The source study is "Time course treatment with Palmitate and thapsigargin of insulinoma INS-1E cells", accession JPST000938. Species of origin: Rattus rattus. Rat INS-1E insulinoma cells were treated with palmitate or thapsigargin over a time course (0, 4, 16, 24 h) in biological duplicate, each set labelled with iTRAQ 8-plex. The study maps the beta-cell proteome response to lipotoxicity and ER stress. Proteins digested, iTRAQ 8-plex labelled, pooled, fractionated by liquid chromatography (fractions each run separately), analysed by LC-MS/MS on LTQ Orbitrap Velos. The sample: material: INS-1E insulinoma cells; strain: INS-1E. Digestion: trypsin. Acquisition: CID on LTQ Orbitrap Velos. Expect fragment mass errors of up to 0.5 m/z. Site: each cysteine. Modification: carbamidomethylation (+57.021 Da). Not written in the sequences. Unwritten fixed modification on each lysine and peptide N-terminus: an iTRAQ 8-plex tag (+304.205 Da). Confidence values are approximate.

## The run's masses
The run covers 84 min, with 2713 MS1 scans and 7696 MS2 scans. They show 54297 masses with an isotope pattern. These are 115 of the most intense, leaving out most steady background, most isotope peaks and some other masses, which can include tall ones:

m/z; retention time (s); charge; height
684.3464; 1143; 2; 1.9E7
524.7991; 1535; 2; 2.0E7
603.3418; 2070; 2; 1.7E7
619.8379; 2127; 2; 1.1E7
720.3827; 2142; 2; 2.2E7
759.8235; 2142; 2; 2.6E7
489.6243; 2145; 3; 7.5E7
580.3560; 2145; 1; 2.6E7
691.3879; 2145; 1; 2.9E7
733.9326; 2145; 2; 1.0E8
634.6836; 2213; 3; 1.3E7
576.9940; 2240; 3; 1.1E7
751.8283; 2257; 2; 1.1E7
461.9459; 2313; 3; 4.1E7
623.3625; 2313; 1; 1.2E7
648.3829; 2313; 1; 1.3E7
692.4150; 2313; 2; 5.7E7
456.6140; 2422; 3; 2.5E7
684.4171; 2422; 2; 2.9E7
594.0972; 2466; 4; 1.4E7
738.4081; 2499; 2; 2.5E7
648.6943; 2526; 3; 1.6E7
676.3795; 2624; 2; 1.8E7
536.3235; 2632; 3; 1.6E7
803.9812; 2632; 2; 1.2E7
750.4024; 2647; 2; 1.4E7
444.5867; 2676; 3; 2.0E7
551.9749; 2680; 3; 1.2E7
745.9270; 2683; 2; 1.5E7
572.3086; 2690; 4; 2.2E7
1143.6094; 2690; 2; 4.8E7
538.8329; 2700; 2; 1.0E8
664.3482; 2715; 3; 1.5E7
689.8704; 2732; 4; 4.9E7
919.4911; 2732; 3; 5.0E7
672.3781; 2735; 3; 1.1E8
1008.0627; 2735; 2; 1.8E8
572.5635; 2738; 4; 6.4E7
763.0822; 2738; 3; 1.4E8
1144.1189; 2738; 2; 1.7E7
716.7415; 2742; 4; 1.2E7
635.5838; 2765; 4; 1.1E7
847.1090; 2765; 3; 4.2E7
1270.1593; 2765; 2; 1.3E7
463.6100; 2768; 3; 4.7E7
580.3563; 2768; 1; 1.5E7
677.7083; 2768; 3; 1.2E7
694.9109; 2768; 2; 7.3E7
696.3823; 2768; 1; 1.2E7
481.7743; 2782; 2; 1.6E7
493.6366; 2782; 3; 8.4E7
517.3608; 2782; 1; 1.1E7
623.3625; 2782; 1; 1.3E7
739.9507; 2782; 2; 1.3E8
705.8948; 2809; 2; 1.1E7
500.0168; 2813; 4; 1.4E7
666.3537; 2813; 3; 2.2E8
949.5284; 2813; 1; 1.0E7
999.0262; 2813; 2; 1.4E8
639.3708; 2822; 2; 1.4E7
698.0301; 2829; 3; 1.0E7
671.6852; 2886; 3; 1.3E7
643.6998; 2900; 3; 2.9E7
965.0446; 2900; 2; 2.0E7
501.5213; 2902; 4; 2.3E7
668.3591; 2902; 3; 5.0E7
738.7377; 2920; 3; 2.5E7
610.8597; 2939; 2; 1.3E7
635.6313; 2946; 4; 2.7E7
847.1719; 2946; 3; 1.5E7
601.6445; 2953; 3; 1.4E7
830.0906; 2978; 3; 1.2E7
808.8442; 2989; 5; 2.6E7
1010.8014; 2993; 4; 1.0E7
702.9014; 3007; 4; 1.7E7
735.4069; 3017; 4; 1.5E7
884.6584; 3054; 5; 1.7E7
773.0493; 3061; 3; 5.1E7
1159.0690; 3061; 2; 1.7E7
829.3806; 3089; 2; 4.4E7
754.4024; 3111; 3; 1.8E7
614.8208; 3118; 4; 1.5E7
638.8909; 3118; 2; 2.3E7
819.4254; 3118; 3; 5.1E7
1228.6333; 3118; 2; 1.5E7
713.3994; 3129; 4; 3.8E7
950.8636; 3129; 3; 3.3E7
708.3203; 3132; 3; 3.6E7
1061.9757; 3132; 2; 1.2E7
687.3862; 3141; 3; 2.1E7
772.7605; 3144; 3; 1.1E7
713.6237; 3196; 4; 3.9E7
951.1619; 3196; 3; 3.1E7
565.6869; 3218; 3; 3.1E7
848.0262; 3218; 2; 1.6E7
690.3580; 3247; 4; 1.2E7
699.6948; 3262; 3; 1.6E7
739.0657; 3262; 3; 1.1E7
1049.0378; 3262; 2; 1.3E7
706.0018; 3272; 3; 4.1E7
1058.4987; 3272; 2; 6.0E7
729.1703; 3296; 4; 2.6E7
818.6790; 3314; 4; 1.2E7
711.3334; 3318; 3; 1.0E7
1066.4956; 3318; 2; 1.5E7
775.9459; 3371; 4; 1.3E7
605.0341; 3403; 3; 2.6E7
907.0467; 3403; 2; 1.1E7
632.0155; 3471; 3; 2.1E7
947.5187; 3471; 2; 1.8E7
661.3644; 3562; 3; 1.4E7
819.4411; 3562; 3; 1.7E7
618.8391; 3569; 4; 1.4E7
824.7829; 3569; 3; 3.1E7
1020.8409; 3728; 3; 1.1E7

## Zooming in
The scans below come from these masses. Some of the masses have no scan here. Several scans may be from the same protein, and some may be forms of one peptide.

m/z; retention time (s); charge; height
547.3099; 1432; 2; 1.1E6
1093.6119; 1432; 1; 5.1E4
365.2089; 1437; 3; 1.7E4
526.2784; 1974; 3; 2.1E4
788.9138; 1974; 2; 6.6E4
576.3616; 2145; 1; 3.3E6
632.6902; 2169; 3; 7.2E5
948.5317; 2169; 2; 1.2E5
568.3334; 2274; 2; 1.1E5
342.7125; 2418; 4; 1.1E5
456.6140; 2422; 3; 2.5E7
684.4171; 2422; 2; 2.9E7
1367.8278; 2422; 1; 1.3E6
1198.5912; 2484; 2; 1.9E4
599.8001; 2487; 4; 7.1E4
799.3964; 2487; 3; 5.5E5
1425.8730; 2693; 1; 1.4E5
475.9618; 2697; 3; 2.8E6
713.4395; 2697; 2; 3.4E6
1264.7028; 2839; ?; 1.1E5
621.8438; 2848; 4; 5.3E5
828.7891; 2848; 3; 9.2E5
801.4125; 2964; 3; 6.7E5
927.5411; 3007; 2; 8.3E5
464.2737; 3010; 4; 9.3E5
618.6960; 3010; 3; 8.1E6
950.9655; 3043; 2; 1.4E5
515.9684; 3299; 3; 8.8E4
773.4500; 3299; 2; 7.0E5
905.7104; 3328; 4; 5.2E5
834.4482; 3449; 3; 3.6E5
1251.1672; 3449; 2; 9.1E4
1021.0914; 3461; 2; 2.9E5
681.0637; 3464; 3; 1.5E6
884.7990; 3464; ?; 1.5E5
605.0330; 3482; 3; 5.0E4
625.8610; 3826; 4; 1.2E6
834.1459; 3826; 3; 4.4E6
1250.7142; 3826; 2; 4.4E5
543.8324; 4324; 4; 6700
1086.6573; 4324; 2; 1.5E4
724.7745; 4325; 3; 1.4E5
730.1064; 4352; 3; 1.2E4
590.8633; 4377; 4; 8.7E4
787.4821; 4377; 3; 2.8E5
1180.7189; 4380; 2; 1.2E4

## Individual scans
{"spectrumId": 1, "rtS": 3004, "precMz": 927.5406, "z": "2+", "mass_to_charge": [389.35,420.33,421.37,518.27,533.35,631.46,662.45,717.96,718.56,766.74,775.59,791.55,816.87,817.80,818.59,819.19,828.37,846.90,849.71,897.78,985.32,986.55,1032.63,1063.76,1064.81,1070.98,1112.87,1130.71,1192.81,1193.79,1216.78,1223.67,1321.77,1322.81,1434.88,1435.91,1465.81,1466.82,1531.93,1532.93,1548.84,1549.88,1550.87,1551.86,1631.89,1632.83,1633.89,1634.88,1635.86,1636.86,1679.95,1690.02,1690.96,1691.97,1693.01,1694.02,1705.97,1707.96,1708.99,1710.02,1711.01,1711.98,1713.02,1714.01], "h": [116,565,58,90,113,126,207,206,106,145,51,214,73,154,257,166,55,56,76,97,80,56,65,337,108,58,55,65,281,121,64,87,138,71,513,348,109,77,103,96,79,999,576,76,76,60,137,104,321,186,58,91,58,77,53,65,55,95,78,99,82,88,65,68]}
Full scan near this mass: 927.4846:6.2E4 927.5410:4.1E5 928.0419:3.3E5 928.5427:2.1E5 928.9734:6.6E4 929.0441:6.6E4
First choice: DLEEKLETLR
ID confidence: 0.99
From: Dynactin subunit 1 (Dctn1, P28023, Rattus norvegicus)
Peak labels: y3 (389.35), y4 (518.27), y5 (631.46), y6 (1063.76), y7 (1192.81), y8 (1321.77), y9 (1434.88), y9++ (717.96), b1 (420.33), b2 (533.35), b3 (662.45), b4 (791.55), b5 (1223.67), b7 (1465.81), b9 (1679.95), b8-H2O (1548.84), b8-NH3 (1549.88), b1 13C (421.37), y6 13C (1064.81), y7 13C (1193.79), y8 13C (1322.81), y9 13C (1435.91), b7 13C (1466.82), b8-NH3 13C (1550.87)

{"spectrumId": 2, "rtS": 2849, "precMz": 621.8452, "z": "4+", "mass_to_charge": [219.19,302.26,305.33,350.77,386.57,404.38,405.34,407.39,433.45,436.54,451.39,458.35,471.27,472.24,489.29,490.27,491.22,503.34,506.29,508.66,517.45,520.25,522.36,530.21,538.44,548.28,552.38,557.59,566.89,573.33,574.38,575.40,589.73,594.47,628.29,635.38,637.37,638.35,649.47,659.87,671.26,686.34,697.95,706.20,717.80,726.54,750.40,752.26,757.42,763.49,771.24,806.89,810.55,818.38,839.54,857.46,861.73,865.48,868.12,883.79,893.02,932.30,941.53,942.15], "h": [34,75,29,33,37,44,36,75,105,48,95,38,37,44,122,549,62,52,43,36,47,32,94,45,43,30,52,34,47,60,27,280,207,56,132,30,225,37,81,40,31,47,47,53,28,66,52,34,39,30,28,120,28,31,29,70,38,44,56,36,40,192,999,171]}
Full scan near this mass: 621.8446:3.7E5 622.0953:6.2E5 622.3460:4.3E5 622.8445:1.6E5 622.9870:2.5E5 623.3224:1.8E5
First choice: QGLPATSDIKDIDSLM(ox)R
ID confidence: 0.99
From: Phospholipid-transporting ATPase (Atp8a1, A6JDA0, Rattus norvegicus)
Peak labels: y4 (522.36), y5 (637.37), y6 (750.40), y7 (865.48), y8++ (649.47), y10++ (763.49), y11++ (806.89), y14++ (941.53), y14+++ (628.29), b2 (490.27), a3 (575.40), b2 13C (491.22), y5 13C (638.35)

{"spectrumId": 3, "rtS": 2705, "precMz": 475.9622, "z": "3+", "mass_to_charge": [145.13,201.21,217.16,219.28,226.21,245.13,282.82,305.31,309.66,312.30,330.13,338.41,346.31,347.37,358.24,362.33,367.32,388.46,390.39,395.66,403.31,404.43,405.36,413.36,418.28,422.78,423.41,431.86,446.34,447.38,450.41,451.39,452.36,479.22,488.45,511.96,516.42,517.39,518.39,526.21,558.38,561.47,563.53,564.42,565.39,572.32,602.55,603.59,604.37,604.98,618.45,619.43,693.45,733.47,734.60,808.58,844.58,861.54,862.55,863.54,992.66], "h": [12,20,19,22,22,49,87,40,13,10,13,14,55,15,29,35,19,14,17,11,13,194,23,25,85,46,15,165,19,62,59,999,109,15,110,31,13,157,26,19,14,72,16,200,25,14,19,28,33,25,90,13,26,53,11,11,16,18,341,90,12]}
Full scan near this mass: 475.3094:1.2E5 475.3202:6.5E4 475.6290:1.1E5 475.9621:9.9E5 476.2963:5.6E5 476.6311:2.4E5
First choice: VLTDELK
ID confidence: 0.95
From: Transforming growth factor-beta-induced protein ig-h3 (Tgfbi, D4A8G5, Rattus norvegicus)
Peak labels: y1 (451.39), y1++ (226.21), y2 (564.42), y2++ (282.82), y3 (693.45), y6++ (511.96), b1 (404.43), b2 (517.39), b3 (618.45), b4 (733.47), b5 (862.55), b5++ (431.86), b6++ (488.45), b4-H2O++ (358.24), b5-H2O++ (422.78), b1 13C (405.36), y1 13C (452.36), b2 13C (518.39), y2 13C (565.39), b3 13C (619.43), b4 13C (734.60), b5 13C (863.54)

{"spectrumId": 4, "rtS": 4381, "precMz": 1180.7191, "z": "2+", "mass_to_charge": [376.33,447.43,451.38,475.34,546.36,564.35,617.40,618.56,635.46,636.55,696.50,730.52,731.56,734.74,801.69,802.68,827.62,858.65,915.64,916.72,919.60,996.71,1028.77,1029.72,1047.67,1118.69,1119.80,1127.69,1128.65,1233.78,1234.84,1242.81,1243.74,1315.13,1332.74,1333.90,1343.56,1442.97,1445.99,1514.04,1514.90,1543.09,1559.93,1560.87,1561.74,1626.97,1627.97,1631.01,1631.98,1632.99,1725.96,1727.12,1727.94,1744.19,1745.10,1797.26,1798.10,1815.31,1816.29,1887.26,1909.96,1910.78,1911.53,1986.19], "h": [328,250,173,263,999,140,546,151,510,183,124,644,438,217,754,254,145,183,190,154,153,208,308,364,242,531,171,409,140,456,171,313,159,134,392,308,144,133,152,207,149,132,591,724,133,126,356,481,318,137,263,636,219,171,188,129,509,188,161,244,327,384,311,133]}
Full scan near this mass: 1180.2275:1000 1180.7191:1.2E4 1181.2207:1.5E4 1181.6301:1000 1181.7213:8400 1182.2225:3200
First choice: AVAAIAGGLVDAEALVALK
ID confidence: 0.99
From: NADH-ubiquinone oxidoreductase 75 kDa subunit, mitochondrial (Ndufs1, Q66HF1, Rattus norvegicus)
Peak labels: y1 (451.38), y2 (564.35), y3 (635.46), y7 (1047.67), y8 (1118.69), y9 (1233.78), y10 (1332.74), y11 (1445.99), y13 (1559.93), y14 (1631.01), y15 (1744.19), y16 (1815.31), b1 (376.33), b2 (475.34), b3 (546.36), b5 (730.52), b6 (801.69), b7 (858.65), b8 (915.64), b9 (1028.77), b10 (1127.69), b11 (1242.81), b13 (1442.97), b15 (1626.97), b16 (1725.96), y7-H2O (1029.72), y16-NH3 (1798.10), a2 (447.43), y3 13C (636.55), b6 13C (802.68), y8 13C (1119.80), b10 13C (1128.65), y9 13C (1234.84), b11 13C (1243.74), y10 13C (1333.90), y14 13C (1631.98), y15 13C (1745.10), y16 13C (1816.29)

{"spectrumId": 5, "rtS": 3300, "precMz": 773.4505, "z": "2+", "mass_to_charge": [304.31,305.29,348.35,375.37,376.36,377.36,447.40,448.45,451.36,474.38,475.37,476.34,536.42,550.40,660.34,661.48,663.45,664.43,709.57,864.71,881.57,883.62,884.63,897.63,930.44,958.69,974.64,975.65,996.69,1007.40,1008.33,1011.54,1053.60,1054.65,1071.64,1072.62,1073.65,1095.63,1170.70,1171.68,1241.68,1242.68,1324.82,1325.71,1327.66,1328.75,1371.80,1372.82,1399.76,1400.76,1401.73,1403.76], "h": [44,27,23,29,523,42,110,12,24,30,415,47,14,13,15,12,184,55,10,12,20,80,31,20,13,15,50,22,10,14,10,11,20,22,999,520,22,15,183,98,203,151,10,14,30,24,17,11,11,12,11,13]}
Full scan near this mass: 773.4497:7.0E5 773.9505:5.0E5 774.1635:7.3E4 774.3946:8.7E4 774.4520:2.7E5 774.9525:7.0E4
First choice: AVPPVDIVFER
ID confidence: 0.99
From: General transcription factor 3C polypeptide 1 (Gtf3c1, Q63505, Rattus norvegicus)
Peak labels: y2 (304.31), y3 (451.36), y4 (550.40), y5 (663.45), y8 (974.64), y9 (1071.64), y10 (1170.70), b1 (376.36), b2 (475.37), b6 (883.62), b7 (996.69), y9-H2O (1053.60), y9-NH3 (1054.65), a1 (348.35), a2 (447.40), b1 13C (377.36), b2 13C (476.34), y5 13C (664.43), b6 13C (884.63), y8 13C (975.65), y9 13C (1072.62), y10 13C (1171.68)

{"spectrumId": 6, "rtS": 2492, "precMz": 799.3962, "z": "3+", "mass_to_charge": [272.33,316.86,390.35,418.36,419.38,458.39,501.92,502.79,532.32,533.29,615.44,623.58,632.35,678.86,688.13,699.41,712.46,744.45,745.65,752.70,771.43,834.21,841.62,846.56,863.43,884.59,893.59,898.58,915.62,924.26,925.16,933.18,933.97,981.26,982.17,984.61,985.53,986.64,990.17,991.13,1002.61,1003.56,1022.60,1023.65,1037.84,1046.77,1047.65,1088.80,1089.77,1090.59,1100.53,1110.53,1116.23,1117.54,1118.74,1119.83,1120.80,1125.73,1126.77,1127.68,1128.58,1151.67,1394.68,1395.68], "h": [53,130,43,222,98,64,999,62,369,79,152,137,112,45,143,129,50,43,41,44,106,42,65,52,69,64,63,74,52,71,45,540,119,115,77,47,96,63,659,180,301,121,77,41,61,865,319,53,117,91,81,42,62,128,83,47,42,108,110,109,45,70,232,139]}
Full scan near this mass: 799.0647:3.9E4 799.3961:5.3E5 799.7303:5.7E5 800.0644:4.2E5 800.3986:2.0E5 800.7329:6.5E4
First choice: LNPTYEEQDSGPEGRFPR
ID confidence: 0.99
From: SH2 domain containing 5 (Sh2d5, A0A096MJD8, Rattus norvegicus)
Peak labels: y5 (632.35), y5++ (316.86), y8 (915.62), y8++ (458.39), y9 (1002.61), y9++ (501.92), y10 (1117.54), y11++ (623.58), y12++ (688.13), y15++ (884.59), y16++ (933.18), y17++ (990.17), b1 (418.36), b2 (532.32), b5 (893.59), b6 (1022.60), b7 (1151.67), b9 (1394.68), y9-NH3 (985.53), y10-NH3 (1100.53), y12-H2O++ (678.86), b4-H2O (712.46), a1 (390.35), b2 13C (533.29), y9-NH3 13C (986.64), y9 13C (1003.56), b6 13C (1023.65), b9 13C (1395.68)

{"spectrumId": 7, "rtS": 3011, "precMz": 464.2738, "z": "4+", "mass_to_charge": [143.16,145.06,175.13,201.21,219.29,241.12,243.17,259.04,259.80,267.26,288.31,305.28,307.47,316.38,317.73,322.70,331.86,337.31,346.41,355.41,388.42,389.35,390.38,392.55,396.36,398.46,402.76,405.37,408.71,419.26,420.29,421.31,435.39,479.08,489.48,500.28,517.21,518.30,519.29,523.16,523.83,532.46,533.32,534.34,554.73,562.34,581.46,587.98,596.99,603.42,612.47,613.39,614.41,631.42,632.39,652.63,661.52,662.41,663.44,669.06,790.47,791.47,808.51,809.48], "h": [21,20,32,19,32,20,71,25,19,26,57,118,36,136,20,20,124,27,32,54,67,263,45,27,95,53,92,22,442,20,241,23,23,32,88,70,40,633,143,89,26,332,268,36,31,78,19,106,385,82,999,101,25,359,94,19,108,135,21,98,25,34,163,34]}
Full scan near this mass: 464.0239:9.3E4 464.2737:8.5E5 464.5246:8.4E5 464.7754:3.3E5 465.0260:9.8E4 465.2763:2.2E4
The same neutral mass as scan 1, in a different charge state and at about the same time. The peaks in common include that scan's b1, b3, b4, y3, y4 and y5.
First choice: DLEEKLETLR
ID confidence: 0.99
From: Dynactin subunit 1 (Dctn1, P28023, Rattus norvegicus)
Peak labels: y1 (175.13), y2 (288.31), y3 (389.35), y4 (518.30), y5 (631.42), y5++ (316.38), y6++ (532.46), y7++ (596.99), y8++ (661.52), b1 (420.29), b3 (662.41), b3++ (331.86), b4 (791.47), b4++ (396.36), b5++ (612.47), b6++ (669.06), y4-H2O (500.28), y7-H2O++ (587.98), b5-H2O++ (603.42), y3 13C (390.38), b1 13C (421.31), y4 13C (519.29), y5 13C (632.39), b3 13C (663.44)

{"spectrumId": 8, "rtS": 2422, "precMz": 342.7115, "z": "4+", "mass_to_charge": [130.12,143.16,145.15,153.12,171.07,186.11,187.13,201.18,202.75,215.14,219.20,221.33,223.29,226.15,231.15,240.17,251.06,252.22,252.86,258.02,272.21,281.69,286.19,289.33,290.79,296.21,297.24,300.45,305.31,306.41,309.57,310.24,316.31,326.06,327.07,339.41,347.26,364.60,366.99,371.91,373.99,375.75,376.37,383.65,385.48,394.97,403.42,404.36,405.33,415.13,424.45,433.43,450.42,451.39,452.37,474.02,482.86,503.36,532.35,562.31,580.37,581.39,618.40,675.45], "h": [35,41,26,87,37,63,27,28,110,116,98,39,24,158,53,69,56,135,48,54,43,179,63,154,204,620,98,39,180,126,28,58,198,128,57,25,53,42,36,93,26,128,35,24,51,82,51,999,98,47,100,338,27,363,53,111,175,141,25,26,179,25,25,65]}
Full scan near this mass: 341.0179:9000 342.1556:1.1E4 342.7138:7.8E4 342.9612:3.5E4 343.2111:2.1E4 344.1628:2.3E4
First choice: VVDGLEK
ID confidence: 0.90
From: Catechol O-methyltransferase (Comt, P22734, Rattus norvegicus)
Peak labels: y1 (451.39), y2 (580.37), y2++ (290.79), y4++ (375.75), y5++ (433.43), y6++ (482.86), b1 (404.36), b2 (503.36), b3 (618.40), b5++ (394.97), y5-H2O++ (424.45), b1 13C (405.33), y1 13C (452.37), y2 13C (581.39)

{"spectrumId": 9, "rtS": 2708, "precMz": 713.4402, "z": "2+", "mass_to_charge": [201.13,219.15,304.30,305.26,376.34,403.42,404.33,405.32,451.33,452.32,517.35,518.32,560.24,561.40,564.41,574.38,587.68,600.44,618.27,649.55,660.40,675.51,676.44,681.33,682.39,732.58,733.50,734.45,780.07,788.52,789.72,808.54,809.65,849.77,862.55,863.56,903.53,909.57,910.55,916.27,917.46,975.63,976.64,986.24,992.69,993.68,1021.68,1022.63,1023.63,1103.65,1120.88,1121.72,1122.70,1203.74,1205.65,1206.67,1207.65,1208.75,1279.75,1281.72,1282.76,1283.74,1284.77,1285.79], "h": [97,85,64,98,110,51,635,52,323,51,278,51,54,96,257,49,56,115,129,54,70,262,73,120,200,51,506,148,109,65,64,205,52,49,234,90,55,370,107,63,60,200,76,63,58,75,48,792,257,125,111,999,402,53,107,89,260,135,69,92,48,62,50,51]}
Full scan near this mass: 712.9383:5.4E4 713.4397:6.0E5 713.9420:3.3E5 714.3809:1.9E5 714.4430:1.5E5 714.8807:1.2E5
The same neutral mass as scan 3, in a different charge state and at about the same time. Recurring here: that scan's b1, b2, b4, b5, y1 and y2.
First choice: VLTDELK
ID confidence: 0.99
From: Transforming growth factor-beta-induced protein ig-h3 (Tgfbi, D4A8G5, Rattus norvegicus)
Peak labels: y1 (451.33), y2 (564.41), y4 (808.54), y5 (909.57), y6 (1022.63), b1 (404.33), b2 (517.35), b4 (733.50), b5 (862.55), b6 (975.63), y3-H2O (675.51), b3-H2O (600.44), a1 (376.34), b1 13C (405.32), y1 13C (452.32), b2 13C (518.32), b4 13C (734.45), y4 13C (809.65), b5 13C (863.56), y5 13C (910.55), b6 13C (976.64), y6 13C (1023.63)

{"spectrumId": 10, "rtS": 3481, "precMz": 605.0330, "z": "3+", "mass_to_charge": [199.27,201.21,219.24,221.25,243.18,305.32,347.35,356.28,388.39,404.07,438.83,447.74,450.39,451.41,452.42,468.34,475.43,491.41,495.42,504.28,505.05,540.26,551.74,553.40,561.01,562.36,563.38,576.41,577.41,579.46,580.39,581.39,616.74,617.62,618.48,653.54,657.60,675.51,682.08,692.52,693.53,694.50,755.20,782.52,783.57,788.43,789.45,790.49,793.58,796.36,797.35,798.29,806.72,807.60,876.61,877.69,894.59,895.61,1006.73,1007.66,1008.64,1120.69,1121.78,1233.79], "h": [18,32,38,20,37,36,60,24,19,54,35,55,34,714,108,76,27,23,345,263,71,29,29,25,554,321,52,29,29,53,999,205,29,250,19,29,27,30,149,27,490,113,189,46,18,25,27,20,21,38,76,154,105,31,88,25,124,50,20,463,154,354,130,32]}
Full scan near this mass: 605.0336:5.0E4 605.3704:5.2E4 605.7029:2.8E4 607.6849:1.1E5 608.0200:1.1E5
First choice: YLPDTLLLEK
ID confidence: 0.99
From: Catechol O-methyltransferase (Comt, P22734, Rattus norvegicus)
Peak labels: y1 (451.41), y2 (580.39), y3 (693.53), y3++ (347.35), y4 (806.72), b1 (468.34), b4 (793.58), b5 (894.59), b5++ (447.74), b6 (1007.66), b6++ (504.28), b7 (1120.69), b7++ (561.01), b8 (1233.79), b8++ (617.62), b9++ (682.08), y3-H2O (675.51), b5-H2O (876.61), b5-H2O++ (438.83), b6-H2O++ (495.42), a2 (553.40), y1 13C (452.42), y3 13C (694.50), y4 13C (807.60), b5-H2O 13C (877.69), b5 13C (895.61), b6 13C (1008.64), b7 13C (1121.78)

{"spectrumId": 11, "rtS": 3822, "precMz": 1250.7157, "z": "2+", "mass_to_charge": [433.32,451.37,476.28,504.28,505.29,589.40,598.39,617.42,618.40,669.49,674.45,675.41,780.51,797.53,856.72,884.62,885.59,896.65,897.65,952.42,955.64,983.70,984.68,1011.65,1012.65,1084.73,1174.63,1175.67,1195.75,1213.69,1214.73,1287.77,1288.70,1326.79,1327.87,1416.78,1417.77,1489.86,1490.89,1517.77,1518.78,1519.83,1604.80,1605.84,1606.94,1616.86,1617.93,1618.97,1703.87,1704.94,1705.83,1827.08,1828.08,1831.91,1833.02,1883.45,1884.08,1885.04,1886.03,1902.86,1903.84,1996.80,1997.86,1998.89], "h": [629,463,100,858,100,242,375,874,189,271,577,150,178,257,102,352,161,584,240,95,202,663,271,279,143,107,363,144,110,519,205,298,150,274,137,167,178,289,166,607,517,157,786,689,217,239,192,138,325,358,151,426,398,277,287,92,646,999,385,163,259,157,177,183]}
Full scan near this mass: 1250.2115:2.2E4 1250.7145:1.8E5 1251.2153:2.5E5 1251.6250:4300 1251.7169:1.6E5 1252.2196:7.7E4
First choice: QALGPLVTELYDVQAFK
ID confidence: 0.99
From: Uridine 5'-monophosphate synthase (Umps, A0ABK0M2N2, Rattus norvegicus)
Peak labels: y1 (451.37), y2 (598.39), y3 (669.49), y4 (797.53), y5 (896.65), y6 (1011.65), y7 (1174.63), y8 (1287.77), y9 (1416.78), y10 (1517.77), y11 (1616.86), y13 (1827.08), y14 (1884.08), b1 (433.32), b2 (504.28), b3 (617.42), b4 (674.45), b6 (884.62), b7 (983.70), b8 (1084.73), b9 (1213.69), b10 (1326.79), b11 (1489.86), b12 (1604.80), b13 (1703.87), b14 (1831.91), y4-NH3 (780.51), b9-H2O (1195.75), b15-H2O (1885.04), a2 (476.28), a3 (589.40), a7 (955.64), y12-H2O++ or a6 (856.72), b2 13C (505.29), b3 13C (618.40), b4 13C (675.41), b6 13C (885.59), y5 13C (897.65), b7 13C (984.68), y6 13C (1012.65), y7 13C (1175.67), b9 13C (1214.73), y8 13C (1288.70), b10 13C (1327.87), y9 13C (1417.77), b11 13C (1490.89), y10 13C (1518.78), b12 13C (1605.84), y11 13C (1617.93), b13 13C (1704.94), y13 13C (1828.08), b14 13C (1833.02), b15-H2O 13C (1886.03)

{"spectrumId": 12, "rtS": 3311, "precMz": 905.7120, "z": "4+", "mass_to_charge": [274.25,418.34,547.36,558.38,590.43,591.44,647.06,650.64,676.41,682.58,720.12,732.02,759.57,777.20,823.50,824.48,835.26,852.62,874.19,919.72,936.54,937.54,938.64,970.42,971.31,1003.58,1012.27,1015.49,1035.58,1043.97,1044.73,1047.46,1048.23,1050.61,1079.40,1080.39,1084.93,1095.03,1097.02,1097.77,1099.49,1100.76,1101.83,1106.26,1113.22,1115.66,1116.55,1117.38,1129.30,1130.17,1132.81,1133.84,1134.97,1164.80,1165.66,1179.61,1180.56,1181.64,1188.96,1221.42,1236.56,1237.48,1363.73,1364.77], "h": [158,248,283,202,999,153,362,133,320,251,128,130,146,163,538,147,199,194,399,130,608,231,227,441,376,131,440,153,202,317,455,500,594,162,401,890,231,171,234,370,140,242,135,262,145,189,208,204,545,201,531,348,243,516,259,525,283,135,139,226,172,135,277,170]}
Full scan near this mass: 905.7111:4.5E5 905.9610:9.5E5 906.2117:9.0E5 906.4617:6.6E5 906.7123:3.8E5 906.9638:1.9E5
First choice: LEEM(ox)INELAVAMTAVKHEQEYM(diox)EVR
ID confidence: 0.60
Not ruled out: LEEM(ox)INELAVAM(diox)TAVKHEQEYMEVR, 0.20; anything else, 0.20
From: Transmembrane emp24 domain-containing protein 2 (Tmed2, Q63524, Rattus norvegicus)
Peak labels, taking the likeliest candidate: y2 (274.25), y8++ (558.38), y14++ (1043.97), y15++ (1079.40), y15+++ (720.12), y16++ (1129.30), y17++ (1164.80), y18++ (1221.42), b1 (418.34), b2 (547.36), b3 (676.41), b4 (823.50), b5 (936.54), b6 (1050.61), b7 (1179.61), b9 (1363.73), b9++ (682.58), b10++ (732.02), b23+++ (1116.55), b4 13C (824.48), b5 13C (937.54), b7 13C (1180.56), b9 13C (1364.77)

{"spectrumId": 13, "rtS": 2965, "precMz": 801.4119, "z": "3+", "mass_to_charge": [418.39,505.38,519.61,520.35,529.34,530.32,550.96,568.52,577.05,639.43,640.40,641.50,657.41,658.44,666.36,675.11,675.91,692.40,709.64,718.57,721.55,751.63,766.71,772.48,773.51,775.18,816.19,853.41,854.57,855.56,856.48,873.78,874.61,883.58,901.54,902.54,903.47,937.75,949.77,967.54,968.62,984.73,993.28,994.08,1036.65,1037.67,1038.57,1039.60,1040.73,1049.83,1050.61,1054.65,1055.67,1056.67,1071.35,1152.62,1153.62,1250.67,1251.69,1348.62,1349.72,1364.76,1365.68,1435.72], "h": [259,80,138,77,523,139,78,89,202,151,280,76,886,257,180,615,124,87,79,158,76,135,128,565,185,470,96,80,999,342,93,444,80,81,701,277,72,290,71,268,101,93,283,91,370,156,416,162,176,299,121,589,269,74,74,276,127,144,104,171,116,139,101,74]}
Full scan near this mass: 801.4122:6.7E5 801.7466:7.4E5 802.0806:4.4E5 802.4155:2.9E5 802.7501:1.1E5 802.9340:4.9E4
First choice: LSSFDLSPVNHEDQPAVSR
ID confidence: 0.99
From: Meiosis regulator and mRNA stability factor 1 (Marf1, Q8VIG2, Rattus norvegicus)
Peak labels: y5 (529.34), y6 (657.41), y7 (772.48), y8 (901.54), y9 (1038.57), y10 (1152.62), y10++ (577.05), y12 (1348.62), y12++ (675.11), y13 (1435.72), y13++ (718.57), y14++ (775.18), y17++ (949.77), y18++ (993.28), b1 (418.39), b2 (505.38), b5 (854.57), b6 (967.54), b7 (1054.65), b9 (1250.67), b10 (1364.76), b11++ (751.63), b12++ (816.19), b13++ (873.78), b14++ (937.75), b17++ (1071.35), y6-H2O (639.43), y6-NH3 (640.40), y8-H2O (883.58), y13-H2O++ (709.64), b4-H2O (721.55), b7-H2O (1036.65), y5 13C (530.32), y6-NH3 13C (641.50), y6 13C (658.44), y7 13C (773.51), b5 13C (855.56), y8 13C (902.54), b6 13C (968.62), b7-H2O 13C (1037.67), y9 13C (1039.60), b7 13C (1055.67), y10 13C (1153.62), y12 13C (1349.72), b10 13C (1365.68)

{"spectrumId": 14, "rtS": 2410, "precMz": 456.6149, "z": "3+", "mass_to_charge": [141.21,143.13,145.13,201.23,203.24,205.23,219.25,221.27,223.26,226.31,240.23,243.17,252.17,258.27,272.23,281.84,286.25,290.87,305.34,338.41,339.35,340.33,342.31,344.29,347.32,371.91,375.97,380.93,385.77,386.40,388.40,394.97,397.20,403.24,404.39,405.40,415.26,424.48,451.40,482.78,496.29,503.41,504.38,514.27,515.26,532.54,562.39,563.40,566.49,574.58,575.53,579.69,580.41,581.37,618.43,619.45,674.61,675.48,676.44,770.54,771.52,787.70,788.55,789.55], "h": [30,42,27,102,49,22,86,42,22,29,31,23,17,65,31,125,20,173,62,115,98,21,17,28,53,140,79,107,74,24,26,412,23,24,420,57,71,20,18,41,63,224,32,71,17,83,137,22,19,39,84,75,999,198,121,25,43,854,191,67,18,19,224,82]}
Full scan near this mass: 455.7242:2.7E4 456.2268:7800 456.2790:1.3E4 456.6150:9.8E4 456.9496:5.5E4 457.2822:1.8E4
Same neutral mass as scan 8, in a different charge state and at about the same time. The peaks in common include that scan's b1, b2, b3, b5++, y1, y2, y2++ and y4++.
First choice: VVDGLEK
ID confidence: 0.99
From: Catechol O-methyltransferase (Comt, P22734, Rattus norvegicus)
Peak labels: y1 (451.40), y2 (580.41), y2++ (290.87), y3++ (347.32), y4++ (375.97), b1 (404.39), b2 (503.41), b3 (618.43), b4 (675.48), b4++ (338.41), b5 (788.55), b5++ (394.97), y2-H2O (562.39), b5-H2O (770.54), b1 13C (405.40), b2 13C (504.38), y2 13C (581.37), b3 13C (619.45), b5-H2O 13C (771.52), b5 13C (789.55)

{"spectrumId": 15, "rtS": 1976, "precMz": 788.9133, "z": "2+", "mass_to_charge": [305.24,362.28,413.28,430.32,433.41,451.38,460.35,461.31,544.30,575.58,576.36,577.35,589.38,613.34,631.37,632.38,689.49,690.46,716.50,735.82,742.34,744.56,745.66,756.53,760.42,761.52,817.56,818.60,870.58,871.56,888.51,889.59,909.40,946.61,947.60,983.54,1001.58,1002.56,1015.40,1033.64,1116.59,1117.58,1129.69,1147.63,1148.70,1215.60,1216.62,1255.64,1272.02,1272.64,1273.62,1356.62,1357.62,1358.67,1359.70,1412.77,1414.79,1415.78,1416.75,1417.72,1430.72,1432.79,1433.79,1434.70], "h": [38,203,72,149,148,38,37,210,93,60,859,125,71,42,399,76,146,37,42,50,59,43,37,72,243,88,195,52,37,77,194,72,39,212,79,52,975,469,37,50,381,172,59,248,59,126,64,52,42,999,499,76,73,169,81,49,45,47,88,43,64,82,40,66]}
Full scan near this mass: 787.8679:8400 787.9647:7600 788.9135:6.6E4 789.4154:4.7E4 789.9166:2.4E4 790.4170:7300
First choice: GVDLQESNPASR
ID confidence: 0.99
From: small monomeric GTPase (Rab5c, F7ERX6, Rattus norvegicus)
Peak labels: y4 (430.32), y5 (544.30), y6 (631.37), y7 (760.42), y8 (888.51), y9 (1001.58), y10 (1116.59), y11 (1215.60), b1 (362.28), b2 (461.31), b3 (576.36), b4 (689.49), b5 (817.56), b6 (946.61), b7 (1033.64), b8 (1147.63), y4-NH3 (413.28), y6-H2O (613.34), y7-H2O (742.34), y8-H2O (870.58), y9-H2O (983.54), b8-H2O (1129.69), a2 (433.41), b3 13C (577.35), y6 13C (632.38), b4 13C (690.46), y7 13C (761.52), b5 13C (818.60), y8 13C (889.59), b6 13C (947.60), y9 13C (1002.56), y10 13C (1117.58), b8 13C (1148.70), y11 13C (1216.62)

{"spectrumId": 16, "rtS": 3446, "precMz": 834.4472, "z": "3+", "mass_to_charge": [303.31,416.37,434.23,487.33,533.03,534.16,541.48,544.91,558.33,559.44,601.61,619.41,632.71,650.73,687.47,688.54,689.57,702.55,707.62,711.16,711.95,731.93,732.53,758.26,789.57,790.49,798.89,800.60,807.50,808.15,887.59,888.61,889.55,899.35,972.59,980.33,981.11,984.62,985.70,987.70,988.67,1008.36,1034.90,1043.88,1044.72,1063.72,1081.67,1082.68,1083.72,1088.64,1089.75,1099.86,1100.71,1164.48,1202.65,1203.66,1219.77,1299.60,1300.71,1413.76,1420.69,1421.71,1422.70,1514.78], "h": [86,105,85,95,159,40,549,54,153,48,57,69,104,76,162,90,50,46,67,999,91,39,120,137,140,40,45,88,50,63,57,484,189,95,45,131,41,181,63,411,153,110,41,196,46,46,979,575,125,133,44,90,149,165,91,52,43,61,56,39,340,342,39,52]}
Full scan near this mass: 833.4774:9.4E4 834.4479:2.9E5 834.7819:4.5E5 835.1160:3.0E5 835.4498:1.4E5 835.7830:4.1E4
First choice: GEQLGVVTNW(diox)PPSLEAALQR
ID confidence: 0.90
From: Disco-interacting protein 2 homolog C (Dip2c, D3ZZB0, Rattus norvegicus)
Peak labels: y2 (303.31), y3 (416.37), y4 (487.33), y5 (558.33), y6 (687.47), y7 (800.60), y8 (887.59), y9 (984.62), y10 (1081.67), y10++ (541.48), y11 (1299.60), y12 (1413.76), y12++ (707.62), y13 (1514.78), y13++ (758.26), y14++ (807.50), b3 (619.41), b4 (732.53), b5 (789.57), b6 (888.61), b7 (987.70), b8 (1088.64), b8++ (544.91), b9 (1202.65), b10 (1420.69), b10++ (711.16), b15++ (972.59), b16++ (1008.36), b17++ (1043.88), b19++ (1164.48), y10-H2O (1063.72), b14-H2O++ (899.35), y5 13C (559.44), y6 13C (688.54), b5 13C (790.49), b6 13C (889.55), y9 13C (985.70), b7 13C (988.67), y10 13C (1082.68), b8 13C (1089.75), b9 13C (1203.66), y11 13C (1300.71), b10 13C (1421.71)

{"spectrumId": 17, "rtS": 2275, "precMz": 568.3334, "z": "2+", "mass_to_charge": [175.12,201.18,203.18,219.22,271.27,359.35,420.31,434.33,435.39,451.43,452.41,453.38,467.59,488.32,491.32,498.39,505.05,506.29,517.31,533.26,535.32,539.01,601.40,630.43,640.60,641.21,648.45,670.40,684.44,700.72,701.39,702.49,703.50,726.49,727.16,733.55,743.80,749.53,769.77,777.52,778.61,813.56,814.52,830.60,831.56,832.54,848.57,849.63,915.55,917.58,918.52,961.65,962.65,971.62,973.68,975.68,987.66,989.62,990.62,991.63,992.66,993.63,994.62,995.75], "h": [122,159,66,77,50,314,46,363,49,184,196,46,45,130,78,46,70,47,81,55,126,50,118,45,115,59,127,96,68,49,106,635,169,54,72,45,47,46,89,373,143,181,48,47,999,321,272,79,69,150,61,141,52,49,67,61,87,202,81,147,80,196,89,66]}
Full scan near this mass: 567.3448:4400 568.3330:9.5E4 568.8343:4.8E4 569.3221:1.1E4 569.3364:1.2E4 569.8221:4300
First choice: ETIEALR
ID confidence: 0.99
From: High affinity cGMP-specific 3',5'-cyclic phosphodiesterase 9A (Pde9a, Q8QZV1, Rattus norvegicus)
Peak labels: y1 (175.12), y3 (359.35), y4 (488.32), y5 (601.40), y6 (702.49), b1 (434.33), b2 (535.32), b3 (648.45), b4 (777.52), b5 (848.57), b6 (961.65), y2-NH3 (271.27), y6-H2O (684.44), b2-H2O (517.31), b3-H2O (630.43), b5-H2O (830.60), a4 (749.53), b1 13C (435.39), y6 13C (703.50), b4 13C (778.61), b5 13C (849.63), b6 13C (962.65)

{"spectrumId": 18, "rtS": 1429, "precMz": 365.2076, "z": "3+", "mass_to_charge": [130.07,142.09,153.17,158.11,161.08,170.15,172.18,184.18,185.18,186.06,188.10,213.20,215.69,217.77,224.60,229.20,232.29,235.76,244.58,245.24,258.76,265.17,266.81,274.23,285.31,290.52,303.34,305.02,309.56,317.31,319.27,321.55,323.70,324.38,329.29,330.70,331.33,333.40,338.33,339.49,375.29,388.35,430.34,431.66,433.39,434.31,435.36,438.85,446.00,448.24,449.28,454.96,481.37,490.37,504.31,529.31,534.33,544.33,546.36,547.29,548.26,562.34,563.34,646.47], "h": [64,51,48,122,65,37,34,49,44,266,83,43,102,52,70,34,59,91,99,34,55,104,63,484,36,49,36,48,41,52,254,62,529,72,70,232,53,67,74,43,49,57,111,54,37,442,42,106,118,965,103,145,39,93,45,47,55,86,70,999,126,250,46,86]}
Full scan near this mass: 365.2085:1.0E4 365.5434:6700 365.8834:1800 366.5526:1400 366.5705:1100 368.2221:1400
First choice: EIVESGR
ID confidence: 0.98
From: Huntingtin-interacting protein 1-related protein (Hip1r, Q99PW9, Rattus norvegicus)
Peak labels: y3 (319.27), y4 (448.24), y4++ (224.60), y5 (547.29), y5++ (274.23), y6++ (330.70), b1 (434.31), b3 (646.47), b3++ (323.70), y1-NH3 (158.11), y4-H2O++ (215.69), b1 13C (435.36), y4 13C (449.28), y5 13C (548.26)

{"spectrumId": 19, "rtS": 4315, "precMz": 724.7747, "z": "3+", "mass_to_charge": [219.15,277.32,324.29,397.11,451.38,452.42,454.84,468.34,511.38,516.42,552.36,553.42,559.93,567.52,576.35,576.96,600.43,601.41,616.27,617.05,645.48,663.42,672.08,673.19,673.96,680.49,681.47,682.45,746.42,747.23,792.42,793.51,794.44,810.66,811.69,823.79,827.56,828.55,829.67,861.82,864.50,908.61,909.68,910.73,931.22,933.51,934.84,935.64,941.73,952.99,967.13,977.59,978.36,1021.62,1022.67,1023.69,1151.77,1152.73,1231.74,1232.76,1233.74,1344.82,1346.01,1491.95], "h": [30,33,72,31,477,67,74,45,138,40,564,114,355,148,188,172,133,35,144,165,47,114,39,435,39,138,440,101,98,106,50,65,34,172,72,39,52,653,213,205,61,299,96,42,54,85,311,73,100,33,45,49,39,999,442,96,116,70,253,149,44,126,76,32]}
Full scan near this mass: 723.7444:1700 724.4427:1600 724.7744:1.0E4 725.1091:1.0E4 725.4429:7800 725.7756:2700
First choice: YVILDIPLLFETK
ID confidence: 0.99
From: Dephospho-CoA kinase domain-containing protein (Dcakd, Q6AY55, Rattus norvegicus)
Peak labels: y1 (451.38), y2 (552.36), y3 (681.47), y4 (828.55), y5 (941.73), y7 (1151.77), y7++ (576.35), y10++ (747.23), b1 (468.34), b3 (680.49), b4 (793.51), b5 (908.61), b5++ (454.84), b6 (1021.62), b6++ (511.38), b7++ (559.93), b8 (1231.74), b8++ (616.27), b9 (1344.82), b9++ (673.19), b10 (1491.95), b10++ (746.42), b12++ (861.82), y3-H2O (663.42), b2 or y7-H2O++ (567.52), y1 13C (452.42), y2 13C (553.42), y3 13C (682.45), b4 13C (794.44), y4 13C (829.67), b5 13C (909.68), b6 13C (1022.67), y7 13C (1152.73), b8 13C (1232.76), b9 13C (1346.01)

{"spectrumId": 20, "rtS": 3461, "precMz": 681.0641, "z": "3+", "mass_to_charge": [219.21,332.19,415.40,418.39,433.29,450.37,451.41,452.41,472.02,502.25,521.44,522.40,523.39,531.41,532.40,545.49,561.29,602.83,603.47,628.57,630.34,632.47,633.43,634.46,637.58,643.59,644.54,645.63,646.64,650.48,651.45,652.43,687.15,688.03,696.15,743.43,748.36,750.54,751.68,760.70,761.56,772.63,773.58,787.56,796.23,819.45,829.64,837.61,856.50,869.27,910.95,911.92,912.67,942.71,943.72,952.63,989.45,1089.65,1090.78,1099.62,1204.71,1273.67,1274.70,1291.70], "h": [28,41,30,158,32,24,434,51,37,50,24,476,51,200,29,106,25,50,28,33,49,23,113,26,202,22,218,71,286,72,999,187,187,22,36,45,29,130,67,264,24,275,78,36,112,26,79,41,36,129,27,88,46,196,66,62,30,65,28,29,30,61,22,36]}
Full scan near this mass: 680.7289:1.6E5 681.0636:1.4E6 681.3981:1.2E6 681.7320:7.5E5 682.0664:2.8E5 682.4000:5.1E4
First choice: LLLQGLM(ox)DSVEAK
ID confidence: 0.99
From: Proteasome adapter and scaffold protein ECM29 (Ecpas, A0A8I6AH81, Rattus norvegicus)
Peak labels: y1 (451.41), y2 (522.40), y3 (651.45), y4 (750.54), y5 (837.61), y6 (952.63), y7 (1099.62), b1 (418.39), b2 (531.41), b3 (644.54), b4 (772.63), b5 (829.64), b6 (942.71), b6++ (472.02), b7 (1089.65), b7++ (545.49), b8 (1204.71), b9 (1291.70), b9++ (646.64), b10++ (696.15), b11++ (760.70), b12++ (796.23), y3-H2O (633.43), b9-H2O++ (637.58), b10-H2O++ (687.15), y1 13C (452.41), y2 13C (523.39), b2 13C (532.40), b3 13C (645.63), y3 13C (652.43), y4 13C (751.68), b4 13C (773.58), b6 13C (943.72), b7 13C (1090.78)

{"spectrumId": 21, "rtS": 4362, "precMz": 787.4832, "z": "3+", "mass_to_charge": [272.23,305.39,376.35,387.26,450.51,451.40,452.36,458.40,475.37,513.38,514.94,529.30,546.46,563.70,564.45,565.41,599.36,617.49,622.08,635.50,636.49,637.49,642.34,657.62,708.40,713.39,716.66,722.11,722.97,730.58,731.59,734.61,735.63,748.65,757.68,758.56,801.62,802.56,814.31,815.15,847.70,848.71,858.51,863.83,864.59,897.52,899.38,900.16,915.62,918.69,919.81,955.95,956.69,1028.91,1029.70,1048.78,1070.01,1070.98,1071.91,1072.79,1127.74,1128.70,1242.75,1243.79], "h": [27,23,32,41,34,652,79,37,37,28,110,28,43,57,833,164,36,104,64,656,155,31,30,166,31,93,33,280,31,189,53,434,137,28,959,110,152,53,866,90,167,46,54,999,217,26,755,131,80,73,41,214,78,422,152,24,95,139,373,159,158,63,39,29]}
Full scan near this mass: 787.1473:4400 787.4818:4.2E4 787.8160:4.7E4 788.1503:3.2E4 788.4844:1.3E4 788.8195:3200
The same neutral mass as scan 4, at another charge and at about the same time. Recurring here: that scan's b6, b7, b8, b10, b11, y1, y2 and y3.
First choice: AVAAIAGGLVDAEALVALK
ID confidence: 0.99
From: NADH-ubiquinone oxidoreductase 75 kDa subunit, mitochondrial (Ndufs1, Q66HF1, Rattus norvegicus)
Peak labels: y1 (451.40), y2 (564.45), y3 (635.50), y4 (734.61), y5 (847.70), y6 (918.69), b1 (376.35), b2 (475.37), b5 (730.58), b6 (801.62), b7 (858.51), b8 (915.62), b9++ (514.94), b10 (1127.74), b11 (1242.75), b11++ (622.08), b12++ (657.62), b13++ (722.11), b14++ (757.68), b15++ (814.31), b16++ (863.83), b17++ (899.38), b18++ (955.95), y4-H2O (716.66), b14-H2O++ (748.65), b4 or y9++ (617.49), y1 13C (452.36), y2 13C (565.41), y3 13C (636.49), b5 13C (731.59), y4 13C (735.63), b6 13C (802.56), y5 13C (848.71), y6 13C (919.81), b10 13C (1128.70), b11 13C (1243.79)

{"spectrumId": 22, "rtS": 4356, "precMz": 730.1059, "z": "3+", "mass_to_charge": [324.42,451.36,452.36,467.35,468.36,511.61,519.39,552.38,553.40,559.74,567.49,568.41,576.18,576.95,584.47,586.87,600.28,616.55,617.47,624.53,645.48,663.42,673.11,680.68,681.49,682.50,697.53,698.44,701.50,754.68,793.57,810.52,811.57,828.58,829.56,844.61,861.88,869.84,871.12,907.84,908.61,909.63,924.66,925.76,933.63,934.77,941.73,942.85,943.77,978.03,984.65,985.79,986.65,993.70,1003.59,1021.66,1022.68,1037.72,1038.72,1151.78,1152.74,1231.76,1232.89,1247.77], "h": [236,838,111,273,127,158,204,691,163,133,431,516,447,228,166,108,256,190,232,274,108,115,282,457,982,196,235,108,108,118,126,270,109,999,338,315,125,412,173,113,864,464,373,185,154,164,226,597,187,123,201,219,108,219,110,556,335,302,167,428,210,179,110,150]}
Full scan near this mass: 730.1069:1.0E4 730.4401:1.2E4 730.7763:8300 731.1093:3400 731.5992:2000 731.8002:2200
Relative to scan 19, the neutral mass is about 15.99 Da heavier. Recurring here: that scan's b5, b6, b6++, y1, y2, y3, y4 and y5. Shifted by that mass, divided by the ion's charge: that scan's b8 to 1247.77, b8++ to 624.53, b10++ to 754.68, b12++ to 869.84, y7++ to 584.47.
First choice: YVILDIP(ox)LLFETK
ID confidence: 0.65
Not ruled out: anything else, 0.35
From: Dephospho-CoA kinase domain-containing protein (Dcakd, Q6AY55, Rattus norvegicus), if the peptide is right
Peak labels: y1 (451.36), y2 (552.38), y3 (681.49), y4 (828.58), y5 (941.73), y7++ (584.47), b2 (567.49), b4 (793.57), b5 (908.61), b6 (1021.66), b6++ (511.61), b8 (1247.77), b8++ (624.53), b10++ (754.68), b12++ (869.84), y1 13C (452.36), y2 13C (553.40), y3 13C (682.50), y4 13C (829.56), b5 13C (909.63), b6 13C (1022.68)

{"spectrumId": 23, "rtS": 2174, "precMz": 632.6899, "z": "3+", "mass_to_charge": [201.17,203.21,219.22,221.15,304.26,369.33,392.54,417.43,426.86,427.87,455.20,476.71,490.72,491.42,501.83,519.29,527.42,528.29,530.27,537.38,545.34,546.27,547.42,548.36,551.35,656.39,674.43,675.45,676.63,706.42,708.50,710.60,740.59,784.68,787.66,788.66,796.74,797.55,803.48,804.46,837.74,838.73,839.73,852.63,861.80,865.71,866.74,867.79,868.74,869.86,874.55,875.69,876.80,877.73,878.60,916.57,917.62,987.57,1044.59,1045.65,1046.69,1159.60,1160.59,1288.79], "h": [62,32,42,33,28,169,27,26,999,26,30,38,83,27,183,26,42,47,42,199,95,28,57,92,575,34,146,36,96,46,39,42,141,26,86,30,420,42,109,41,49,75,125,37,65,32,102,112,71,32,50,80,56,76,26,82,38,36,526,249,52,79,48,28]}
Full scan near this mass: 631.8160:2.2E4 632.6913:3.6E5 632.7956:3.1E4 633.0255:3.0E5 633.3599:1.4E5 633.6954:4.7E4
First choice: KDGALEEQIER
ID confidence: 0.99
From: Nuclear cap-binding protein subunit 1 (Ncbp1, Q56A27, Rattus norvegicus)
Peak labels: y2 (304.26), y3 (417.43), y4 (545.34), y5 (674.43), y6 (803.48), y7 (916.57), y8 (987.57), y9 (1044.59), y10 (1159.60), b1++ (369.33), b2 (852.63), b2++ (426.86), b4++ (490.72), b5++ (547.42), b7++ (676.63), b8++ (740.59), b9++ (796.74), y4-H2O (527.42), y5-H2O (656.39), y4 13C (546.27), y5 13C (675.45), y6 13C (804.46), y7 13C (917.62), y9 13C (1045.65), y10 13C (1160.59)

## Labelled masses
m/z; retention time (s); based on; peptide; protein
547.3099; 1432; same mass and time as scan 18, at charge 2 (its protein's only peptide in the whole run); EIVESGR; Hip1r (rests on one peptide)
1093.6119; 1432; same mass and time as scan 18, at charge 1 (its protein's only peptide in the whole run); EIVESGR; Hip1r (rests on one peptide)
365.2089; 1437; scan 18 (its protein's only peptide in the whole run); EIVESGR; Hip1r (rests on one peptide)
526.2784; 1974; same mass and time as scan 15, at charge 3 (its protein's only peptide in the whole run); GVDLQESNPASR; Rab5c (rests on one peptide)
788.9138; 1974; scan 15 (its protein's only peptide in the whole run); GVDLQESNPASR; Rab5c (rests on one peptide)
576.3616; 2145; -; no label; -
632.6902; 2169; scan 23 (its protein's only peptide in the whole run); KDGALEEQIER; Ncbp1 (rests on one peptide)
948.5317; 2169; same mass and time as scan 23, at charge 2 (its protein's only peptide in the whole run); KDGALEEQIER; Ncbp1 (rests on one peptide)
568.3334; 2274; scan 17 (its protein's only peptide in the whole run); ETIEALR; Pde9a (rests on one peptide)
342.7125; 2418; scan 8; VVDGLEK; Comt
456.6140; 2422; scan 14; VVDGLEK; Comt
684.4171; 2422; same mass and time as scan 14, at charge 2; VVDGLEK; Comt
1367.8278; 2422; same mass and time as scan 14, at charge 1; VVDGLEK; Comt
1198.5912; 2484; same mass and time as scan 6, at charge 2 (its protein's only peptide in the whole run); LNPTYEEQDSGPEGRFPR; Sh2d5 (rests on one peptide)
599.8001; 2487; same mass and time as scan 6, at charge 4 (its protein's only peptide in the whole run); LNPTYEEQDSGPEGRFPR; Sh2d5 (rests on one peptide)
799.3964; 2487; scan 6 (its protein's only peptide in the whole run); LNPTYEEQDSGPEGRFPR; Sh2d5 (rests on one peptide)
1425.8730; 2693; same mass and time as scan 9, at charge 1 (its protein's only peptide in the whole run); VLTDELK; Tgfbi (rests on one peptide)
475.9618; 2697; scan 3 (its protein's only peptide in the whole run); VLTDELK; Tgfbi (rests on one peptide)
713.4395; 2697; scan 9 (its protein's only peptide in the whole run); VLTDELK; Tgfbi (rests on one peptide)
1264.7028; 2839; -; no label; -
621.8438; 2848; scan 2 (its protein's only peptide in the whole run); QGLPATSDIKDIDSLM(ox)R; Atp8a1 (rests on one peptide)
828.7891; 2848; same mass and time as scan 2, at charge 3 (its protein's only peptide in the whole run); QGLPATSDIKDIDSLM(ox)R; Atp8a1 (rests on one peptide)
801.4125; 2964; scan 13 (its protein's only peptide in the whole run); LSSFDLSPVNHEDQPAVSR; Marf1 (rests on one peptide)
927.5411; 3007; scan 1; DLEEKLETLR; Dctn1
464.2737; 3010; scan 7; DLEEKLETLR; Dctn1
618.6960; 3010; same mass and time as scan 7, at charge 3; DLEEKLETLR; Dctn1
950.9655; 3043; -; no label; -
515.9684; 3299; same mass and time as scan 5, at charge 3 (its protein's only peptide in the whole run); AVPPVDIVFER; Gtf3c1 (rests on one peptide)
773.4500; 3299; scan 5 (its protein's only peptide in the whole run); AVPPVDIVFER; Gtf3c1 (rests on one peptide)
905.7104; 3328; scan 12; LEEM(ox)INELAVAMTAVKHEQEYM(diox)EVR (site uncertain); Tmed2
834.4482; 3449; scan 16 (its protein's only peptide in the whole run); GEQLGVVTNW(diox)PPSLEAALQR; Dip2c (rests on one peptide)
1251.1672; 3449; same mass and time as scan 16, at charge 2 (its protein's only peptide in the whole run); GEQLGVVTNW(diox)PPSLEAALQR; Dip2c (rests on one peptide)
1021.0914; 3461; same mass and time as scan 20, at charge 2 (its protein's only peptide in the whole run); LLLQGLM(ox)DSVEAK; Ecpas (rests on one peptide)
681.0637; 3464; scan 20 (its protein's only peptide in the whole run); LLLQGLM(ox)DSVEAK; Ecpas (rests on one peptide)
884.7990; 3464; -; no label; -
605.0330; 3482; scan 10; YLPDTLLLEK; Comt
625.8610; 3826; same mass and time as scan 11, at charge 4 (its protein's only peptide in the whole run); QALGPLVTELYDVQAFK; Umps (rests on one peptide)
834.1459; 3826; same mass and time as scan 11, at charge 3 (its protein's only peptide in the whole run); QALGPLVTELYDVQAFK; Umps (rests on one peptide)
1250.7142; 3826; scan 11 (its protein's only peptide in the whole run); QALGPLVTELYDVQAFK; Umps (rests on one peptide)
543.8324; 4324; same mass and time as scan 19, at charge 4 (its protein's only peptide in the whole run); YVILDIPLLFETK; Dcakd (rests on one peptide)
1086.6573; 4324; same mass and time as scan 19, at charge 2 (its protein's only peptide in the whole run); YVILDIPLLFETK; Dcakd (rests on one peptide)
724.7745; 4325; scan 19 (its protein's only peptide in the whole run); YVILDIPLLFETK; Dcakd (rests on one peptide)
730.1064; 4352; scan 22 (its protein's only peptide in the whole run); YVILDIP(ox)LLFETK (uncertain); Dcakd, if the peptide is right (rests on one peptide)
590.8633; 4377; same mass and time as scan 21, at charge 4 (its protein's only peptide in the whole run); AVAAIAGGLVDAEALVALK; Ndufs1 (rests on one peptide)
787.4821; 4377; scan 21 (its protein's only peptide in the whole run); AVAAIAGGLVDAEALVALK; Ndufs1 (rests on one peptide)
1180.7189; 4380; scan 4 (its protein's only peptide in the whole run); AVAAIAGGLVDAEALVALK; Ndufs1 (rests on one peptide)

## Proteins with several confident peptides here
- Scans 8, 10 and 14: 2 peptides of Catechol O-methyltransferase (Comt, P22734, Rattus norvegicus). These scans cover residues 190-199 and 246-252 of its 264 residues.